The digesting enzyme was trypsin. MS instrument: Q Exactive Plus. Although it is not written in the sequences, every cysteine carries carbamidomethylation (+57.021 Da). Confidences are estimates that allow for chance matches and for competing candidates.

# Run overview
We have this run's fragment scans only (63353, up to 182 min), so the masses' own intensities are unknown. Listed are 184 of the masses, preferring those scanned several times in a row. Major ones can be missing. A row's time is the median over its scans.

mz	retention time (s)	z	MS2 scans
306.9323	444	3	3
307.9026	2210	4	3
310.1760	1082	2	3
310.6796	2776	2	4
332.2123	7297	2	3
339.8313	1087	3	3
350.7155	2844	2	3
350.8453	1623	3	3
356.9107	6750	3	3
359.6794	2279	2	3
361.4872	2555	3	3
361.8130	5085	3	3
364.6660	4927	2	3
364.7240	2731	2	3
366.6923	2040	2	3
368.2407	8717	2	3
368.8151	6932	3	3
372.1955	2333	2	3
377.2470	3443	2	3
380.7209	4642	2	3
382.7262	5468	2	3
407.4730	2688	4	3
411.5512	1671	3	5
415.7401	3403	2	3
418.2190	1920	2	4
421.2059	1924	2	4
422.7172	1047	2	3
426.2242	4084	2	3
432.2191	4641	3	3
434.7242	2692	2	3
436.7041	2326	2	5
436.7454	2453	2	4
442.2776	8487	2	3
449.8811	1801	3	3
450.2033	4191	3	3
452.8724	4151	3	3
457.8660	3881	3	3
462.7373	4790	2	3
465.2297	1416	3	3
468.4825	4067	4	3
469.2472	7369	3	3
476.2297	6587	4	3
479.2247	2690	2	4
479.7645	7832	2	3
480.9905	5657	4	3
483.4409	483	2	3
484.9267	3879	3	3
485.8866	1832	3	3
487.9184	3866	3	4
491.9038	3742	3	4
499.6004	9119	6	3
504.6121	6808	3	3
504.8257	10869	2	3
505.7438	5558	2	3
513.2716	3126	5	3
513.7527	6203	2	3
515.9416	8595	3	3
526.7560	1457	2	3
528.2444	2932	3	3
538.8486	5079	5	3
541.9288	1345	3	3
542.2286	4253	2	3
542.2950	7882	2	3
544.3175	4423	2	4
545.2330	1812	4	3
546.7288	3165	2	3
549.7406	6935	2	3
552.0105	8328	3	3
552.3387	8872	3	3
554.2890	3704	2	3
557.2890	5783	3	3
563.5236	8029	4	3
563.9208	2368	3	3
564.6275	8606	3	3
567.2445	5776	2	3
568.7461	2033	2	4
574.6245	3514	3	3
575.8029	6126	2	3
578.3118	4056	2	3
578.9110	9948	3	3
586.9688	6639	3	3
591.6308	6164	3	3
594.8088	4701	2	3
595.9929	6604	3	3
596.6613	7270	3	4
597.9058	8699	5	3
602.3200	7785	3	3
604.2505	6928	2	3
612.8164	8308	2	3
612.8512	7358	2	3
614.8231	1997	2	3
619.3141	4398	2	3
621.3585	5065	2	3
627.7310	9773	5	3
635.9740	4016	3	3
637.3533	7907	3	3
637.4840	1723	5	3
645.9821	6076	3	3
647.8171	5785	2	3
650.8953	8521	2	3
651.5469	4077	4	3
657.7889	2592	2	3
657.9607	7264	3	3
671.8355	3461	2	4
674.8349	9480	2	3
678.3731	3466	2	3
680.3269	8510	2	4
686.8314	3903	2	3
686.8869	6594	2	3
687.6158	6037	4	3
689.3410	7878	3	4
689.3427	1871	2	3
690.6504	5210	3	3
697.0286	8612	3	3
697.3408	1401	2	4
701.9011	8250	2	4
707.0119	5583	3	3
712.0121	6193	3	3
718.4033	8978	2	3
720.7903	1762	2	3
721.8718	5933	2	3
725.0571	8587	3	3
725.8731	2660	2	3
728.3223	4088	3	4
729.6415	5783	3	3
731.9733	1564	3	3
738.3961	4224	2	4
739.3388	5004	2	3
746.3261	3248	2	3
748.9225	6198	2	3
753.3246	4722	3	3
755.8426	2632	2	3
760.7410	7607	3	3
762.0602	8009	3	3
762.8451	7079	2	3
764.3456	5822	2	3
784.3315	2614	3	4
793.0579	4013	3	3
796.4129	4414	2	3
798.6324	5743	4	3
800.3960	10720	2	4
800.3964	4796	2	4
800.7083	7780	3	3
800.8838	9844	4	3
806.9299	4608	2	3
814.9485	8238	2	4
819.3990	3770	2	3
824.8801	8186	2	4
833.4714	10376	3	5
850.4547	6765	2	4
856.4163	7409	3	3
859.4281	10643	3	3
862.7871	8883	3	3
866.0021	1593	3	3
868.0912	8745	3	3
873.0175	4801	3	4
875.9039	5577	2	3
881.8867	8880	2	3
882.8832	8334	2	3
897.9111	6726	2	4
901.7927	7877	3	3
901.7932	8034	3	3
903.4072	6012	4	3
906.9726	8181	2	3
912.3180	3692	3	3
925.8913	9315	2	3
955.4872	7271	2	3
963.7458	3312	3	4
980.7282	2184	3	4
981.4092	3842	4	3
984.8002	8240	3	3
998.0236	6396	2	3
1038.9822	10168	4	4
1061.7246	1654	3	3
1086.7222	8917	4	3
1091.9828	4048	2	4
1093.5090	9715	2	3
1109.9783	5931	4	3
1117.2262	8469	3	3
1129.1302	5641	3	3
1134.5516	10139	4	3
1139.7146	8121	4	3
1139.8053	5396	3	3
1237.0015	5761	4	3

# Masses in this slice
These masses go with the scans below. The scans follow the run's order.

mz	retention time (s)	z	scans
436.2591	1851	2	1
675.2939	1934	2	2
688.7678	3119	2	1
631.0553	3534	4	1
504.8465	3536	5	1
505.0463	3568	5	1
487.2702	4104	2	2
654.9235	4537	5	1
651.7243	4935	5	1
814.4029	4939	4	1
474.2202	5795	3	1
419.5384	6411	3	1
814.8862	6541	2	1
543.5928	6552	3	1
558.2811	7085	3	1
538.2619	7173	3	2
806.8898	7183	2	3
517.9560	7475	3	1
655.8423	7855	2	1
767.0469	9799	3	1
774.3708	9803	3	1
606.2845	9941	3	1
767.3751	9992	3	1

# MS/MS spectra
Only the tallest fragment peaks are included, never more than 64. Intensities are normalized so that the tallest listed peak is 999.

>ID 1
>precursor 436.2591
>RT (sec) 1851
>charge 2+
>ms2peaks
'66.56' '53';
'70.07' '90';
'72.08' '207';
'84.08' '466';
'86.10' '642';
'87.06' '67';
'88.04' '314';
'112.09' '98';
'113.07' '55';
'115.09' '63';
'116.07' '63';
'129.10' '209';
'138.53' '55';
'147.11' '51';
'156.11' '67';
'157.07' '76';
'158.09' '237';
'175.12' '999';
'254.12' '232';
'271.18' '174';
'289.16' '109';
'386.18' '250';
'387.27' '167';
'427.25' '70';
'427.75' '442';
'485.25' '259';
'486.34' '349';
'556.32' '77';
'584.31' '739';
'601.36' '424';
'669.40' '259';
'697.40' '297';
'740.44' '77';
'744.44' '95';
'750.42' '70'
Marked peaks:
175.12  y1 +R
387.27  y3 +VL
486.34  y4 +V
601.36  y5 +D
386.18  b3 +NRD
485.25  b4 +V
584.31  b5 +V
697.40  b6 +L
158.09  y1-NH3
271.18  y2-NH3
740.44  y6-NH3
254.12  b2-NH3
87.06  a1
556.32  a5
669.40  a6
427.25  precursor-H2O^2
427.75  precursor-NH3^2
72.08  imm(V)
86.10  imm(L/I)
88.04  imm(D)
112.09  imm(R-NH3)
Ranking:
- NRDVVLR [0.99]

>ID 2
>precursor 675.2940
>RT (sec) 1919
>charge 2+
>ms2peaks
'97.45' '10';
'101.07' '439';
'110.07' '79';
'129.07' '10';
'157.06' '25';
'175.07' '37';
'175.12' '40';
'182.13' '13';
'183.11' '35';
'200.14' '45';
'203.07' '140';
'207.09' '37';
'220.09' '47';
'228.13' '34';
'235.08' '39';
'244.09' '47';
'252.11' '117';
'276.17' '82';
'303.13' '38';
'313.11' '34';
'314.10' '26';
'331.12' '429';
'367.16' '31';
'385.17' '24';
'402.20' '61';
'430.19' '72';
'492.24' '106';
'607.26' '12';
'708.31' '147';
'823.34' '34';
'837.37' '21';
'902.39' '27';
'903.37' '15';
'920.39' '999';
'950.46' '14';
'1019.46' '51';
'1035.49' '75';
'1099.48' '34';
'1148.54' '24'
Marked peaks:
175.12  y1 +R
276.17  y2 +T
492.24  y4 +SE
607.26  y5 +D
708.31  y6 +T
823.34  y7 +D
920.39  y8 +P
1019.46  y9 +V
203.07  b2 +SD
331.12  b3 +Q
430.19  b4 +V
902.39  y8-H2O
903.37  y8-NH3
313.11  b3-H2O
314.10  b3-NH3
175.07  a2
303.13  a3
402.20  a4
200.14  internal QV-CO
228.13  internal QV
244.09  internal DQ
101.07  imm(Q)
Ranking:
- SDQVPDTDSETR [0.99]

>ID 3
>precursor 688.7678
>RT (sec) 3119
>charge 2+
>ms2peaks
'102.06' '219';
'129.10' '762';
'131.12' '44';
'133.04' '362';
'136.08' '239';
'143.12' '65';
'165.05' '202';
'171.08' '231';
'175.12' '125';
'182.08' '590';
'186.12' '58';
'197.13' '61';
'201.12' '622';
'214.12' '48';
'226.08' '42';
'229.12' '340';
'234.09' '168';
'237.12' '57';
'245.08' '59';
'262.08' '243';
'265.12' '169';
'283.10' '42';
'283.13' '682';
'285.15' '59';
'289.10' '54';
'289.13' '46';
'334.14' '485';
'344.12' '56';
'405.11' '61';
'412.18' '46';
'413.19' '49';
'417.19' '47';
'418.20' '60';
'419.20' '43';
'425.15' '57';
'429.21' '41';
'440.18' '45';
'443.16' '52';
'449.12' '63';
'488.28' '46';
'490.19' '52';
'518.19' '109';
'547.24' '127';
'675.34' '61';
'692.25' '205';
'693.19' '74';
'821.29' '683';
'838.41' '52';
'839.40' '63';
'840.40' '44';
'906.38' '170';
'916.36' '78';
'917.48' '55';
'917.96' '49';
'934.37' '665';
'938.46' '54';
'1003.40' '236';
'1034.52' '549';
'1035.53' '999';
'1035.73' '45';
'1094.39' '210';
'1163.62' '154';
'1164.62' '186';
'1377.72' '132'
Marked peaks:
182.08  y1 +Y
283.13  y2 +T
443.16  y3 +C
289.13  b2 +KC
417.19  b3 +Q
692.25  b5 +CD
821.29  b6 +E
934.37  b7 +L
1094.39  b8 +C
265.12  y2-H2O
425.15  y3-H2O
916.36  b7-H2O
906.38  a7
405.11  internal CDE
518.19  internal CDEL
102.06  imm(E)
133.04  imm(C(cam))
136.08  imm(Y)
Ranking:
- KCQCDELCTY [0.99]

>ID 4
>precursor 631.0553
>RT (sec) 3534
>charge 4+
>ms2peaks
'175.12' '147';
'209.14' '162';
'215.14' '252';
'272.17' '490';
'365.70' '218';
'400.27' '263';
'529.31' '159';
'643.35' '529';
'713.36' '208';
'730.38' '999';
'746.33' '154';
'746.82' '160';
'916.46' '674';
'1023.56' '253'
Marked peaks:
175.12  y1 +R
272.17  y2 +P
400.27  y3 +K
529.31  y4 +E
643.35  y5 +N
730.38  y6 +S
365.70  y6^2
916.46  y7 +W
746.82  b13^2
713.36  y6-NH3
215.14  a2
Ranking:
- IEGHKEIHCSEN(+0.98)GLWSNEKPR [0.55]
- IEGHKEIHCSENGLWSNEKPR at M+1 [0.35]

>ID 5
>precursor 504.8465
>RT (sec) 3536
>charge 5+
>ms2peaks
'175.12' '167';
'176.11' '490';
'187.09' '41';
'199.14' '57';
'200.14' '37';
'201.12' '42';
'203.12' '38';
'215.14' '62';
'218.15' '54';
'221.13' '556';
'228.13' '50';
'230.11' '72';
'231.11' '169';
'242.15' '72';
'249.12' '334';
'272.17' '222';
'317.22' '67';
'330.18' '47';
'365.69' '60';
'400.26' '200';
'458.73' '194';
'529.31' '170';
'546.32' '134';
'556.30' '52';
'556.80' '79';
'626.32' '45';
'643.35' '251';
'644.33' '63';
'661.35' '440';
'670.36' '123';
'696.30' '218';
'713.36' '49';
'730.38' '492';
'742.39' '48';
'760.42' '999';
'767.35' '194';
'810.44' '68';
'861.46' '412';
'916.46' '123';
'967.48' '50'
Marked peaks:
175.12  y1 +R
272.17  y2 +P
400.26  y3 +K
529.31  y4 +E
643.35  y5 +N
730.38  y6 +S
365.69  y6^2
916.46  y7 +W
458.73  y7^2
626.32  y5-NH3
215.14  a2
Ranking:
- IEGHKEIHCSENGLWSNEKPR [0.90]
Looks chimeric with: FTVDTQVAK (2+, m/z 504.77): y2 218.15, b2 249.12, y3 317.22, y5 546.32, y6 661.35, y7 760.42, y8 861.46

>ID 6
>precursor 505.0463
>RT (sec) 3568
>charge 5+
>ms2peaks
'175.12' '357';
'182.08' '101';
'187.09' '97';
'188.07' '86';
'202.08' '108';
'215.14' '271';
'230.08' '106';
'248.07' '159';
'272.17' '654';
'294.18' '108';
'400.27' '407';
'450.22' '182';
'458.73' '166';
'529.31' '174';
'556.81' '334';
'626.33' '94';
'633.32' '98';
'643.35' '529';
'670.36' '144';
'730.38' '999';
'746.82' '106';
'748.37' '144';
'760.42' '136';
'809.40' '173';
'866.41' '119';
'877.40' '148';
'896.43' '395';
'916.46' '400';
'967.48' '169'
Marked peaks:
175.12  y1 +R
272.17  y2 +P
400.27  y3 +K
529.31  y4 +E
643.35  y5 +N
730.38  y6 +S
916.46  y7 +W
458.73  y7^2
450.22  y7-NH3^2
215.14  a2
202.08  internal SN
248.07  internal CS
Ranking:
- IEGHKEIHCSENGLWSNEKPR at M+1 [0.75]
- IEGHKEIHCSEN(+0.98)GLWSNEKPR [0.15]

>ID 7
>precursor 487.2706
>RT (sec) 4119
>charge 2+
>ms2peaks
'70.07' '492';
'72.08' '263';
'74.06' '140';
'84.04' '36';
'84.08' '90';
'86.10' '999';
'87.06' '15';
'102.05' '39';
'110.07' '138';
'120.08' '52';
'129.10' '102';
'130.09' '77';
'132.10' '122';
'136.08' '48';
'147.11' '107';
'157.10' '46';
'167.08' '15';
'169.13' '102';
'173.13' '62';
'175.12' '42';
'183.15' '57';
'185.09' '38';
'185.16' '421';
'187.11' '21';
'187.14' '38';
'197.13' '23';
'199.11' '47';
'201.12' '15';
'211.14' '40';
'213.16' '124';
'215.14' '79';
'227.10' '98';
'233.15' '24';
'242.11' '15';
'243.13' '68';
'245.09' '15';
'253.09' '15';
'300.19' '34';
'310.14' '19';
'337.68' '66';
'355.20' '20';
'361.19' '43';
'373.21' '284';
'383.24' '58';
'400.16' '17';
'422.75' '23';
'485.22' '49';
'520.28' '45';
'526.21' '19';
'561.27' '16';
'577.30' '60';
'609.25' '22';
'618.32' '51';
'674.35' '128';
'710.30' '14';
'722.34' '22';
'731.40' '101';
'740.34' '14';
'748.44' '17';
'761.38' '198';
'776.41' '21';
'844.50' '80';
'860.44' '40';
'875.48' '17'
Marked peaks:
147.11  y1 +K
373.21  y3 +PE
520.28  y4 +F
577.30  y5 +G
674.35  y6 +P
337.68  y6^2
761.38  y7 +S
860.44  y8 +V
213.16  b2 +LV
300.19  b3 +S
129.10  y1-H2O
130.09  y1-NH3
355.20  y3-H2O
185.16  a2
157.10  internal SP-CO
167.08  internal SP-H2O
185.09  internal SP
187.11  internal VS
199.11  internal PE-CO
227.10  internal PE
242.11  internal SPG
70.07  imm(P)
72.08  imm(V)
84.04  imm(E-H2O)
84.08  imm(K-NH3)
86.10  imm(L/I)
102.05  imm(E)
120.08  imm(F)
Ranking:
- LVSPGFPEK [0.99]

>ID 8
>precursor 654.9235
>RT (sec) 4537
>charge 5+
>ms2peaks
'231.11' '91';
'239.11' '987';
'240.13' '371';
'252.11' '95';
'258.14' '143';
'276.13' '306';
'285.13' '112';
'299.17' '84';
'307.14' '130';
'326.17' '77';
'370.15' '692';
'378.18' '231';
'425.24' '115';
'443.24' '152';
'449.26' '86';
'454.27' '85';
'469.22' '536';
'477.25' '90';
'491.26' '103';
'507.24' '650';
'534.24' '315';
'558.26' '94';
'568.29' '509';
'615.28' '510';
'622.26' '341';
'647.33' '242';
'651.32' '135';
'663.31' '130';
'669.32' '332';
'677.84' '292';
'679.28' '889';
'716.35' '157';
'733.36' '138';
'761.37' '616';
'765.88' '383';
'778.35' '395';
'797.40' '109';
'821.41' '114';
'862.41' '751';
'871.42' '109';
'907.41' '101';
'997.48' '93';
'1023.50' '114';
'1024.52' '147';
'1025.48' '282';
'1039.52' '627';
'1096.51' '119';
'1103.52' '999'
Marked peaks:
507.24  y4
622.26  y5 +D
679.28  y6 +G
778.35  y7 +V
1103.52  y10 +PVE
716.35  y13^2 +AEK
765.88  y14^2 +V
239.11  b2 +TH
370.15  b3 +M
469.22  b4 +V
568.29  b5 +V
669.32  b12^2
733.36  b13^2 +Q
443.24  y4-CH4SO
615.28  y6-CH4SO
1039.52  y10-CH4SO
821.41  y15-NH3^2
326.17  b6-H2O^2
862.41  b15-NH3^2
651.32  precursor-H2O^5
240.13  internal EK-H2O
258.14  internal EK
276.13  internal QF
299.17  internal QVA
425.24  internal PVEV
454.27  internal EKPV
Ranking:
- THMVVTKPEGQEQFQVAEKPVEVGDGM(+15.99)QR [0.99]

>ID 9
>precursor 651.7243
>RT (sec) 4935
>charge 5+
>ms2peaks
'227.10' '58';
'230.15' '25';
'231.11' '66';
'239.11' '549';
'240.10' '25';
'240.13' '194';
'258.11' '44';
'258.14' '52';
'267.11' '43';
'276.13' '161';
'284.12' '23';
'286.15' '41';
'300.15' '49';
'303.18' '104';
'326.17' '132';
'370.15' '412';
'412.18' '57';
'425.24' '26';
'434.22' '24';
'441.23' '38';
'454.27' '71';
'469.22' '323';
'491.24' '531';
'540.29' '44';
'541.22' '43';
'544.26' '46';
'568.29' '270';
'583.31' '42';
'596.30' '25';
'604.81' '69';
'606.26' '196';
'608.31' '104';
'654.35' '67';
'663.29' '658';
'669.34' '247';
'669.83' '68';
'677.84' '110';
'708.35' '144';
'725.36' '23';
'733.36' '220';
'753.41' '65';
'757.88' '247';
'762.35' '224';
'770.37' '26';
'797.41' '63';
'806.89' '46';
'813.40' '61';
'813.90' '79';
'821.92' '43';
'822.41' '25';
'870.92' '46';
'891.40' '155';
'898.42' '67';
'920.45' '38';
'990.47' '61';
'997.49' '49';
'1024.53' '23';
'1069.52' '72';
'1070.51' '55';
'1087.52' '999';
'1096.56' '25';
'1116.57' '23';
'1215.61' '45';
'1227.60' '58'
Compared with scan 8, the neutral mass is about 16.00 Da lighter. The peaks in common include that scan's b2, b3, b4, b5 and b13^2. Moved by the same mass: that scan's y4 to 491.24, y5 to 606.26, y6 to 663.29, y7 to 762.35, y10 to 1087.52.
Marked peaks:
303.18  y2 +QR
434.22  y3 +M
491.24  y4 +G
606.26  y5 +D
663.29  y6 +G
762.35  y7 +V
891.40  y8 +E
990.47  y9 +V
1087.52  y10 +P
544.26  y10^2
1215.61  y11 +K
608.31  y11^2
708.35  y13^2 +AE
757.88  y14^2 +V
821.92  y15^2 +Q
239.11  b2 +TH
370.15  b3 +M
469.22  b4 +V
568.29  b5 +V
669.34  b6 +T
604.81  b11^2
733.36  b13^2 +EQ
806.89  b14^2 +F
870.92  b15^2 +Q
920.45  b16^2 +V
286.15  y2-NH3
813.40  y15-NH3^2
326.17  b6-H2O^2
596.30  b11-NH3^2
441.23  a4
227.10  internal PE
230.15  internal TK
240.10  internal QE-H2O
240.13  internal EK-H2O
258.11  internal QE
258.14  internal EK
276.13  internal QF
284.12  internal PEG
300.15  internal VAE
412.18  internal PEGQ
425.24  internal PVEV
454.27  internal EKPV
541.22  internal PEGQE
813.90  y15-NH3^2+i
Ranking:
- THMVVTKPEGQEQFQVAEKPVEVGDGMQR [0.99]

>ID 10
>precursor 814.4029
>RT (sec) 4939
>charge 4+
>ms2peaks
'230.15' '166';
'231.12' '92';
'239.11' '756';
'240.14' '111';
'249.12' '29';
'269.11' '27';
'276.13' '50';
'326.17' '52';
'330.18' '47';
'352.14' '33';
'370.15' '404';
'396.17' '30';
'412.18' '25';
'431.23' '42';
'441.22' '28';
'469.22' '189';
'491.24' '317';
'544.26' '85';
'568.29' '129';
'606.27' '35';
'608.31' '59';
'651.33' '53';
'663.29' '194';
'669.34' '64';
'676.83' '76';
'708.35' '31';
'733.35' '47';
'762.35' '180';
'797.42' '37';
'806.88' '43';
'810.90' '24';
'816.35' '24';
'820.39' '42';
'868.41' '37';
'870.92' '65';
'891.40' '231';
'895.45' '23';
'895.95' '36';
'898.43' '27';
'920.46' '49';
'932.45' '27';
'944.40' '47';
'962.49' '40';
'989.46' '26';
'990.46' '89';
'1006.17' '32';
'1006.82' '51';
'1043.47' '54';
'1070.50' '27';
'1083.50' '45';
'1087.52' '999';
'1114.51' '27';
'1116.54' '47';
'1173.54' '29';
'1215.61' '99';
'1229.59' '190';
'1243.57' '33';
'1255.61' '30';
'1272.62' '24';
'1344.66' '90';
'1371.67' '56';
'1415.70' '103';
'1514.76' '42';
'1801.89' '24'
The same neutral mass as scan 9, in a different charge state and at about the same time. The peaks in common include that scan's y7, y8, y9, y10, y10^2, y11, y11^2 and y13^2.
Marked peaks:
491.24  y4
606.27  y5 +D
663.29  y6 +G
762.35  y7 +V
891.40  y8 +E
990.46  y9 +V
1087.52  y10 +P
544.26  y10^2
1215.61  y11 +K
608.31  y11^2
1344.66  y12 +E
1415.70  y13 +A
708.35  y13^2
1514.76  y14 +V
895.45  y16^2 +FQ
1116.54  y20^2
1229.59  y22^2 +PE
962.49  y26^3
1006.17  y27^3 +M
239.11  b2 +TH
370.15  b3 +M
469.22  b4 +V
568.29  b5 +V
669.34  b6 +T
733.35  b13^2
806.88  b14^2 +F
870.92  b15^2 +Q
920.46  b16^2 +V
1070.50  y10-NH3
352.14  b3-H2O
651.33  b6-H2O
326.17  b6-H2O^2
441.22  a4
230.15  internal TK
231.12  internal MV
269.11  internal HM
276.13  internal QF
330.18  internal MVV
412.18  internal PEGQ
431.23  internal MVVT
895.95  y16^2+i
Ranking:
- THMVVTKPEGQEQFQVAEKPVEVGDGMQR [0.99]

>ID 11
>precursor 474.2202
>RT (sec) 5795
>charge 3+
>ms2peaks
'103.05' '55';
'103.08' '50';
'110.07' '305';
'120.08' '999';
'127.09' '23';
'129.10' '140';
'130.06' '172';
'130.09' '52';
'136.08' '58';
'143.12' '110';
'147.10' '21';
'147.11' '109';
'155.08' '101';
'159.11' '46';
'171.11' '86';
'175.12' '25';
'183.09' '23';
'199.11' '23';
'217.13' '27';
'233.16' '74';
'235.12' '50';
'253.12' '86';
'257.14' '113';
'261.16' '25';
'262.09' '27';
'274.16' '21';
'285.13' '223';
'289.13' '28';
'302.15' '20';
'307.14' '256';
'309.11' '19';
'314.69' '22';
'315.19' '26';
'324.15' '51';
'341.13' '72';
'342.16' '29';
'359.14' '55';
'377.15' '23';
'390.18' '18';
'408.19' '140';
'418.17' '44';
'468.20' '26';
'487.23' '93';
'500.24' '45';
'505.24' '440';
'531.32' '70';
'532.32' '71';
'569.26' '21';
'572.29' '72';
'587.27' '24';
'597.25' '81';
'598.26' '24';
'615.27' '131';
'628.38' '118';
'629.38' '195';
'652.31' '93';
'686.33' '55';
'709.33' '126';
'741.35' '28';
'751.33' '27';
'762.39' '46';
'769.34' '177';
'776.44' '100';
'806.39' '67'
Marked peaks:
147.11  y1 +K
307.14  y2 +C
408.19  y3 +T
505.24  y4 +P
253.12  y4^2
652.31  y5 +F
709.33  y6 +G
806.39  y7 +P
285.13  b2 +HF
342.16  b3 +G
615.27  b5 +WS
769.34  b7 +PG
129.10  y1-H2O
130.09  y1-NH3
289.13  y2-H2O
390.18  y3-H2O
487.23  y4-H2O
324.15  b3-H2O
751.33  b7-H2O
257.14  a2
587.27  a5
741.35  a7
127.09  internal PG-CO
155.08  internal PG
171.11  internal PT-CO
199.11  internal PT
262.09  internal TC
302.15  internal PGF
341.13  internal PTC-H2O
359.14  internal PTC
110.07  imm(H)
120.08  imm(F)
Ranking:
- HFGWSPGFPTCK [0.99]

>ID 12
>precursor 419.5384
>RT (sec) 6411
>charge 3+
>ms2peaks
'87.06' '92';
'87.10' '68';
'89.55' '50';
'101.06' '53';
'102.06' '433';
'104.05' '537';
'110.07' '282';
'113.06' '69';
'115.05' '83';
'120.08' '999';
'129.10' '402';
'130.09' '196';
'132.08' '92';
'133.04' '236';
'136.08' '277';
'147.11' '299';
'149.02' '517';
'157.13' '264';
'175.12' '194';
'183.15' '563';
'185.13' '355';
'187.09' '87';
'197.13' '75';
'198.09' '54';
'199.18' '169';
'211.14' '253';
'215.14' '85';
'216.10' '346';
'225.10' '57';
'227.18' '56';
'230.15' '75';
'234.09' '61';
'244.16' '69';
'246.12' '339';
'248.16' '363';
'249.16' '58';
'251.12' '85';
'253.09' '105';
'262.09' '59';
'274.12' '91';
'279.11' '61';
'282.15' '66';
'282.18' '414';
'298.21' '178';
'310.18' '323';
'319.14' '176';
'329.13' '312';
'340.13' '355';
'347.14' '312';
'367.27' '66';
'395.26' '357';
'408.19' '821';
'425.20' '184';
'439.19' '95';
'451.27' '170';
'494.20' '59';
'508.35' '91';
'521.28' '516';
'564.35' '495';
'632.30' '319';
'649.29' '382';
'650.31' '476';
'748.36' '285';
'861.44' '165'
Marked peaks:
147.11  y1 +K
248.16  y2 +T
408.19  y3 +C
521.28  y4 +I
650.31  y5 +E
216.10  b2 +NT
347.14  b3 +M
494.20  b4 +F
129.10  y1-H2O
130.09  y1-NH3
230.15  y2-H2O
632.30  y5-H2O
198.09  b2-H2O
329.13  b3-H2O
87.06  a1
319.14  a3
102.06  imm(E)
104.05  imm(M)
120.08  imm(F)
133.04  imm(C(cam))
Ranking:
- NTMFLEICTK [0.99]

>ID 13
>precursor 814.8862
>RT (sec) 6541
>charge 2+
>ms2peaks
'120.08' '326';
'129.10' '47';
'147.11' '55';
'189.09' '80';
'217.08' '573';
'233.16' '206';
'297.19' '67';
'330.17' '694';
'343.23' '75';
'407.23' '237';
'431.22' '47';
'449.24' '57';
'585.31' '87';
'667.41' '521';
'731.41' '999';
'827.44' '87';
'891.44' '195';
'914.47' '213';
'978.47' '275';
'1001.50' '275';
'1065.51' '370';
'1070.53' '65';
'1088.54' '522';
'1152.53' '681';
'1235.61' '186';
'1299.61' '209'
Marked peaks:
147.11  y1 +K
407.23  y3 +M(+15.99)L
731.41  y7
891.44  y8 +C
978.47  y9 +S
1065.51  y10 +S
1152.53  y11 +S
1299.61  y12 +F
217.08  b2 +TD
330.17  b3 +L
129.10  y1-H2O
343.23  y3-CH4SO
667.41  y7-CH4SO
827.44  y8-CH4SO
914.47  y9-CH4SO
1001.50  y10-CH4SO
1088.54  y11-CH4SO
1235.61  y12-CH4SO
189.09  a2
585.31  internal PGGIM(+15.99)L
120.08  imm(F)
Ranking:
- TDLFSSSCPGGIM(+15.99)LK [0.99]

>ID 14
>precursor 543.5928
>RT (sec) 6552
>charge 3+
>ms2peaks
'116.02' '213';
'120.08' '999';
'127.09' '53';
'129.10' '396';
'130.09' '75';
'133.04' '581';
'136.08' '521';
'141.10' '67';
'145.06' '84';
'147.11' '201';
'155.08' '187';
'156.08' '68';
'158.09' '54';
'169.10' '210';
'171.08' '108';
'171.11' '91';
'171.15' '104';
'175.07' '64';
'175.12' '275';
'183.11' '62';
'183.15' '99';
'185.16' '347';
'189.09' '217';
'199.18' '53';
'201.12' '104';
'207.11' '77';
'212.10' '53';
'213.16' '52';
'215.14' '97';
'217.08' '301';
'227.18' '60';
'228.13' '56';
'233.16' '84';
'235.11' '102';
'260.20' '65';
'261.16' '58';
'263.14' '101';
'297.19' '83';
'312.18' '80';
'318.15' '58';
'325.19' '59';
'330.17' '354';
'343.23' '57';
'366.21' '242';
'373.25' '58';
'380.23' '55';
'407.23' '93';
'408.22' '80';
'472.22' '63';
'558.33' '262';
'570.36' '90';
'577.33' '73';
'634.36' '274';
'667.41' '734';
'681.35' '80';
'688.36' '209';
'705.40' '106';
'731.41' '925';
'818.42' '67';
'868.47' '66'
Same neutral mass as scan 13, at another charge and at about the same time. Shared peaks include scan 13's b2, b3, y1, y3 and y7.
Marked peaks:
147.11  y1 +K
260.20  y2 +L
407.23  y3 +M(+15.99)
577.33  y5 +GI
634.36  y6 +G
731.41  y7 +P
366.21  y7^2
217.08  b2 +TD
330.17  b3 +L
129.10  y1-H2O
130.09  y1-NH3
343.23  y3-CH4SO
570.36  y6-CH4SO
667.41  y7-CH4SO
189.09  a2
212.10  internal PGG
228.13  internal GGI
318.15  internal GIM(+15.99)
325.19  internal PGGI
472.22  internal PGGIM(+15.99)
120.08  imm(F)
133.04  imm(C(cam))
Ranking:
- TDLFSSSCPGGIM(+15.99)LK [0.99]

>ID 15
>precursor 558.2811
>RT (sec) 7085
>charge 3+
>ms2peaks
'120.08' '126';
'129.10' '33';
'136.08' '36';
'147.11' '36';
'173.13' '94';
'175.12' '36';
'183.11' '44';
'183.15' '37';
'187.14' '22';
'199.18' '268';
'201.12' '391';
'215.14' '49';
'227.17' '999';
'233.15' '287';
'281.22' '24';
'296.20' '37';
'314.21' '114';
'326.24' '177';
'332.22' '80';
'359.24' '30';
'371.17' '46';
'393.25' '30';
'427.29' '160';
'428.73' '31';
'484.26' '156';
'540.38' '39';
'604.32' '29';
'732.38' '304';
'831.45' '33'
Marked peaks:
175.12  y1 +R
359.24  y3 +AL
604.32  y5 +NM
732.38  y7 +GA
831.45  y8 +V
371.17  b3 +PIC
484.26  b4 +L
183.15  a2
Ranking:
- PICLPCTVGANMALR [0.99]

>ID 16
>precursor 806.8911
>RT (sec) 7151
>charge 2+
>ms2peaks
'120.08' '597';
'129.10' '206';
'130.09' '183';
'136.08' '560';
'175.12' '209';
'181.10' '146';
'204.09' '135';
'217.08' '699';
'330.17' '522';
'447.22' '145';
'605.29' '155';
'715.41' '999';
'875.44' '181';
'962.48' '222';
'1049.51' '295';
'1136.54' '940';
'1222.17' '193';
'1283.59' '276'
Relative to scan 14, this peptide measures about 15.99 Da lighter. Shared peaks include that scan's b2 and b3. Shifted by that mass: that scan's y7 to 715.41.
Marked peaks:
715.41  y7
875.44  y8 +C
962.48  y9 +S
1049.51  y10 +S
1136.54  y11 +S
217.08  b2 +TD
330.17  b3 +L
129.10  y1-H2O
130.09  y1-NH3
120.08  imm(F)
Ranking:
- TDLFSSSCPGGIMLK [0.99]

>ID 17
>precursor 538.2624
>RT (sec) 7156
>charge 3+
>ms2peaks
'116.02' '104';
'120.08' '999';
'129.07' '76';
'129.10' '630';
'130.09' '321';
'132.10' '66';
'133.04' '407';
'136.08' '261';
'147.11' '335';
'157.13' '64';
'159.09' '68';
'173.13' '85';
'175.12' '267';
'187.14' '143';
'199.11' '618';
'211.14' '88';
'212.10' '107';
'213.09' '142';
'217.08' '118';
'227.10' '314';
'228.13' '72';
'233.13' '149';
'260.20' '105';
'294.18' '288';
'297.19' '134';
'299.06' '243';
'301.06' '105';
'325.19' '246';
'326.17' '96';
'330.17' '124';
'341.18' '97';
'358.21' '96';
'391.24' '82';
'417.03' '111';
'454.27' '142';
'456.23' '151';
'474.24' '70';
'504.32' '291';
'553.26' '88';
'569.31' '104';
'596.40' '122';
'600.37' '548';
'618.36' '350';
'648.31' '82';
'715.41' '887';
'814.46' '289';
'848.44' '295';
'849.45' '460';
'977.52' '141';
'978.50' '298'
Same neutral mass as scan 16, at another charge and at about the same time. The peaks in common include scan 16's b2, b3 and y7.
Marked peaks:
147.11  y1 +K
260.20  y2 +L
391.24  y3 +M
504.32  y4 +I
618.36  y6 +GG
715.41  y7 +P
358.21  y7^2
217.08  b2 +TD
330.17  b3 +L
129.10  y1-H2O
130.09  y1-NH3
212.10  internal PGG
228.13  internal GGI
325.19  internal PGGI
456.23  internal PGGIM
569.31  internal PGGIML
120.08  imm(F)
133.04  imm(C(cam))
Ranking:
- TDLFSSSCPGGIMLK [0.99]

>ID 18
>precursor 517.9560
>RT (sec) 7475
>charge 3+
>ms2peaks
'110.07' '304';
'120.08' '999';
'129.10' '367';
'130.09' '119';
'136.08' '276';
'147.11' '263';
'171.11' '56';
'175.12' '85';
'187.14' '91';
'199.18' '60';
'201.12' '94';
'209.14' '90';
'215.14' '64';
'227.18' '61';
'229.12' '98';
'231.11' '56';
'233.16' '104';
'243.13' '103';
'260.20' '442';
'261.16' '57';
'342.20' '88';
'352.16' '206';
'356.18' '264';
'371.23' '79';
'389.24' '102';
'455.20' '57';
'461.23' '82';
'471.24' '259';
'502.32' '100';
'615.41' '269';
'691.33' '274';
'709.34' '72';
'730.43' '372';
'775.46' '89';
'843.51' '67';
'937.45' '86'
Marked peaks:
147.11  y1 +K
260.20  y2 +I
389.24  y3 +E
502.32  y4 +L
615.41  y5 +L
730.43  y6 +D
843.51  y7 +I
461.23  b4
231.11  b4^2
709.34  b6 +FT
937.45  b8 +ID
129.10  y1-H2O
130.09  y1-NH3
371.23  y3-H2O
356.18  b3-H2O
691.33  b6-H2O
209.14  a2
187.14  internal TI-CO
199.18  internal LL-CO
201.12  internal ID-CO
215.14  internal TI
227.18  internal LL
229.12  internal ID
243.13  internal LE
342.20  internal IDL
471.24  internal DLLE
110.07  imm(H)
120.08  imm(F)
Ranking:
- HVHSFTIDLLEIK [0.99]

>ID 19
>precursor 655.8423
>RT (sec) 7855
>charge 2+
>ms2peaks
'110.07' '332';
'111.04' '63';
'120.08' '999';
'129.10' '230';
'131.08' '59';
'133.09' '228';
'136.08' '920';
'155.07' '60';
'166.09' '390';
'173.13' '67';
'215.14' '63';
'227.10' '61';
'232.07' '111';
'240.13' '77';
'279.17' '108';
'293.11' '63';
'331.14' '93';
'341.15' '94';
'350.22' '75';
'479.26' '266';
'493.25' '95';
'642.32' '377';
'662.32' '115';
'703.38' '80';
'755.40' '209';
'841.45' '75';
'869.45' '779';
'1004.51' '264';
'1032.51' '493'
Marked peaks:
166.09  y1 +F
279.17  y2 +I
350.22  b3 +IVH
479.26  b4 +E
642.32  b5 +Y
755.40  b6 +I
869.45  b8 +GG
1032.51  b9 +Y
293.11  internal EY
110.07  imm(H)
120.08  imm(F)
136.08  imm(Y)
Ranking:
- IVHEYIGGYIF [0.99]

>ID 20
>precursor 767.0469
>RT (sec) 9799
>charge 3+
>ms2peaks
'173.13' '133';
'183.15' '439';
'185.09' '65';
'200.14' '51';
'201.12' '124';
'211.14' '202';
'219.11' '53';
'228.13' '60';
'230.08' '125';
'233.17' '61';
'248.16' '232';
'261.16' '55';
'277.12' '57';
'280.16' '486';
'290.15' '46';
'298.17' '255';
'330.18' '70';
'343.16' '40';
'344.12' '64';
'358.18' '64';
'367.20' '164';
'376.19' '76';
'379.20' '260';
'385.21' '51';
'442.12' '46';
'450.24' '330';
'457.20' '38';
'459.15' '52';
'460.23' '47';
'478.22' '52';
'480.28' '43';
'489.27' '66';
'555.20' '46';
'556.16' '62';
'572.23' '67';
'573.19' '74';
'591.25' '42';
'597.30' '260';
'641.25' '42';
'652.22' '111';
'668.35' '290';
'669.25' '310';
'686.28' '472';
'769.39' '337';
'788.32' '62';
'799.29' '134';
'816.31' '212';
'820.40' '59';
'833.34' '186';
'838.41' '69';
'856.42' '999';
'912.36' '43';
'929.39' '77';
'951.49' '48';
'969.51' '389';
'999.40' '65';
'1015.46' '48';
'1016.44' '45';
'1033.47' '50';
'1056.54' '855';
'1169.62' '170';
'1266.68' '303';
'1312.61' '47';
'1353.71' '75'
Marked peaks:
248.16  y2 +TK
379.20  y3 +M
450.24  y4 +A
597.30  y5 +F
668.35  y6 +A
769.39  y7 +T
856.42  y8 +S
969.51  y9 +I
1056.54  y10 +S
1169.62  y11 +L
1266.68  y12 +P
1353.71  y13 +S
230.08  b2 +ND
344.12  b3 +N
459.15  b4 +D
573.19  b5 +N
686.28  b6 +I
833.34  b7 +F
1033.47  b9 +LS
290.15  y5-H2O^2
376.19  y7-H2O^2
838.41  y8-H2O
951.49  y9-H2O
442.12  b4-NH3
556.16  b5-NH3
669.25  b6-NH3
816.31  b7-NH3
929.39  b8-NH3
1015.46  b9-H2O
1016.44  b9-NH3
1312.61  b12-H2O
173.13  internal LS-CO
183.15  internal PL-CO
185.09  internal SP
200.14  internal NI-CO
201.12  internal LS
211.14  internal PL
219.11  internal AF
228.13  internal NI
233.17  internal IF-CO
261.16  internal IF
280.16  internal LSP-H2O
298.17  internal LSP
343.16  internal DNI
385.21  internal SPLS
457.20  internal NDNI
Ranking:
- NDNDNIFLSPLSISTAFAMTK [0.99]

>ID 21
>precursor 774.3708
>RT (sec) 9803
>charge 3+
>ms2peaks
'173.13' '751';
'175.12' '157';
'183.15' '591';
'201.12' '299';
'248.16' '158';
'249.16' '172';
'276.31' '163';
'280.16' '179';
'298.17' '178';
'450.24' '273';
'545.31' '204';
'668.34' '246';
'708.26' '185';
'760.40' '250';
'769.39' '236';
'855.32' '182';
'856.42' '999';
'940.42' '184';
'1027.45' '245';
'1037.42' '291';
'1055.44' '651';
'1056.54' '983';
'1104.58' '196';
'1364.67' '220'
Marked peaks:
248.16  y2 +TK
450.24  y4 +AM
668.34  y6 +AF
769.39  y7 +T
856.42  y8 +S
1056.54  y10 +SI
708.26  b6
855.32  b7 +F
1055.44  b9 +LS
1037.42  b9-H2O
1027.45  a9
173.13  internal LS-CO
201.12  internal LS
280.16  internal LSP-H2O
298.17  internal LSP
Ranking:
- NDNDNIFLSPLSISTAFAMTK, carrying a sodium ion in place of a proton (+21.982 Da) at an undetermined site [0.40]

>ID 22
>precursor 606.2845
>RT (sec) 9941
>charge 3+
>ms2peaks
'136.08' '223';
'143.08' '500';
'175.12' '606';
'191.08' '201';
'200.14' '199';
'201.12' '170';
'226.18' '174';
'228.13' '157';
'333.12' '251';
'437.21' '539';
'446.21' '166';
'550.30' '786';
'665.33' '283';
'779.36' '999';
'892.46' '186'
Marked peaks:
175.12  y1 +R
437.21  y3 +FD
550.30  y4 +I
665.33  y5 +D
779.36  y6 +N
892.46  y7 +I
333.12  b3 +SMN
446.21  b4 +I
191.08  a2
200.14  internal NI-CO
228.13  internal NI
Ranking:
- SMNIMNSFINDIFDR [0.99]

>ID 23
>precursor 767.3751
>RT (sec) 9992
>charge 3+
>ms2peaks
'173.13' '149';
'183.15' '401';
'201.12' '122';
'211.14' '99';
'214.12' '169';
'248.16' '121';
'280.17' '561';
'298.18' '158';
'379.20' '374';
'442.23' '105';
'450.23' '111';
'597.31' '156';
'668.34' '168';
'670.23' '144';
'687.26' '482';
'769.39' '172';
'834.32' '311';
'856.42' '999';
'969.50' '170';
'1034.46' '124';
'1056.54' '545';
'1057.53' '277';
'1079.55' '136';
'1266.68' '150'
Marked peaks:
248.16  y2 +TK
379.20  y3 +M
450.23  y4 +A
597.31  y5 +F
668.34  y6 +A
769.39  y7 +T
856.42  y8 +S
969.50  y9 +I
1056.54  y10 +S
1266.68  y12 +PL
687.26  b6
834.32  b7 +F
670.23  b6-NH3
173.13  internal LS-CO
183.15  internal PL-CO
201.12  internal LS
211.14  internal PL
280.17  internal LSP-H2O
298.18  internal LSP
Ranking:
- NDN(+0.98)DNIFLSPLSISTAFAMTK [0.40]
- N(+0.98)DNDNIFLSPLSISTAFAMTK [0.35]
- NDNDN(+0.98)IFLSPLSISTAFAMTK [0.20]

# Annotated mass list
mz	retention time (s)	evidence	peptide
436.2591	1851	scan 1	NRDVVLR
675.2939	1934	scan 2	SDQVPDTDSETR
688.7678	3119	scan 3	KCQCDELCTY
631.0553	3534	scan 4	IEGHKEIHCSEN(+0.98)GLWSNEKPR (uncertain)
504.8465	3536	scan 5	IEGHKEIHCSENGLWSNEKPR
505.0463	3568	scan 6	IEGHKEIHCSENGLWSNEKPR at M+1 (uncertain)
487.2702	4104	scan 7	LVSPGFPEK
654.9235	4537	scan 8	THMVVTKPEGQEQFQVAEKPVEVGDGM(+15.99)QR
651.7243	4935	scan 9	THMVVTKPEGQEQFQVAEKPVEVGDGMQR
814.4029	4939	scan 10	THMVVTKPEGQEQFQVAEKPVEVGDGMQR
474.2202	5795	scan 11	HFGWSPGFPTCK
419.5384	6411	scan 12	NTMFLEICTK
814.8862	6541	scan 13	TDLFSSSCPGGIM(+15.99)LK
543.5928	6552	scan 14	TDLFSSSCPGGIM(+15.99)LK
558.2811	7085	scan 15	PICLPCTVGANMALR
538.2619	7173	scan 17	TDLFSSSCPGGIMLK
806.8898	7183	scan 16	TDLFSSSCPGGIMLK
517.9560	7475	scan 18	HVHSFTIDLLEIK
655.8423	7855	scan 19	IVHEYIGGYIF
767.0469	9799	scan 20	NDNDNIFLSPLSISTAFAMTK
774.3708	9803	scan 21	NDNDNIFLSPLSISTAFAMTK plus a sodium ion in place of a proton (+21.982 Da), site not determined (only a guess)
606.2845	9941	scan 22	SMNIMNSFINDIFDR
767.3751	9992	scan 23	NDN(+0.98)DNIFLSPLSISTAFAMTK (site uncertain)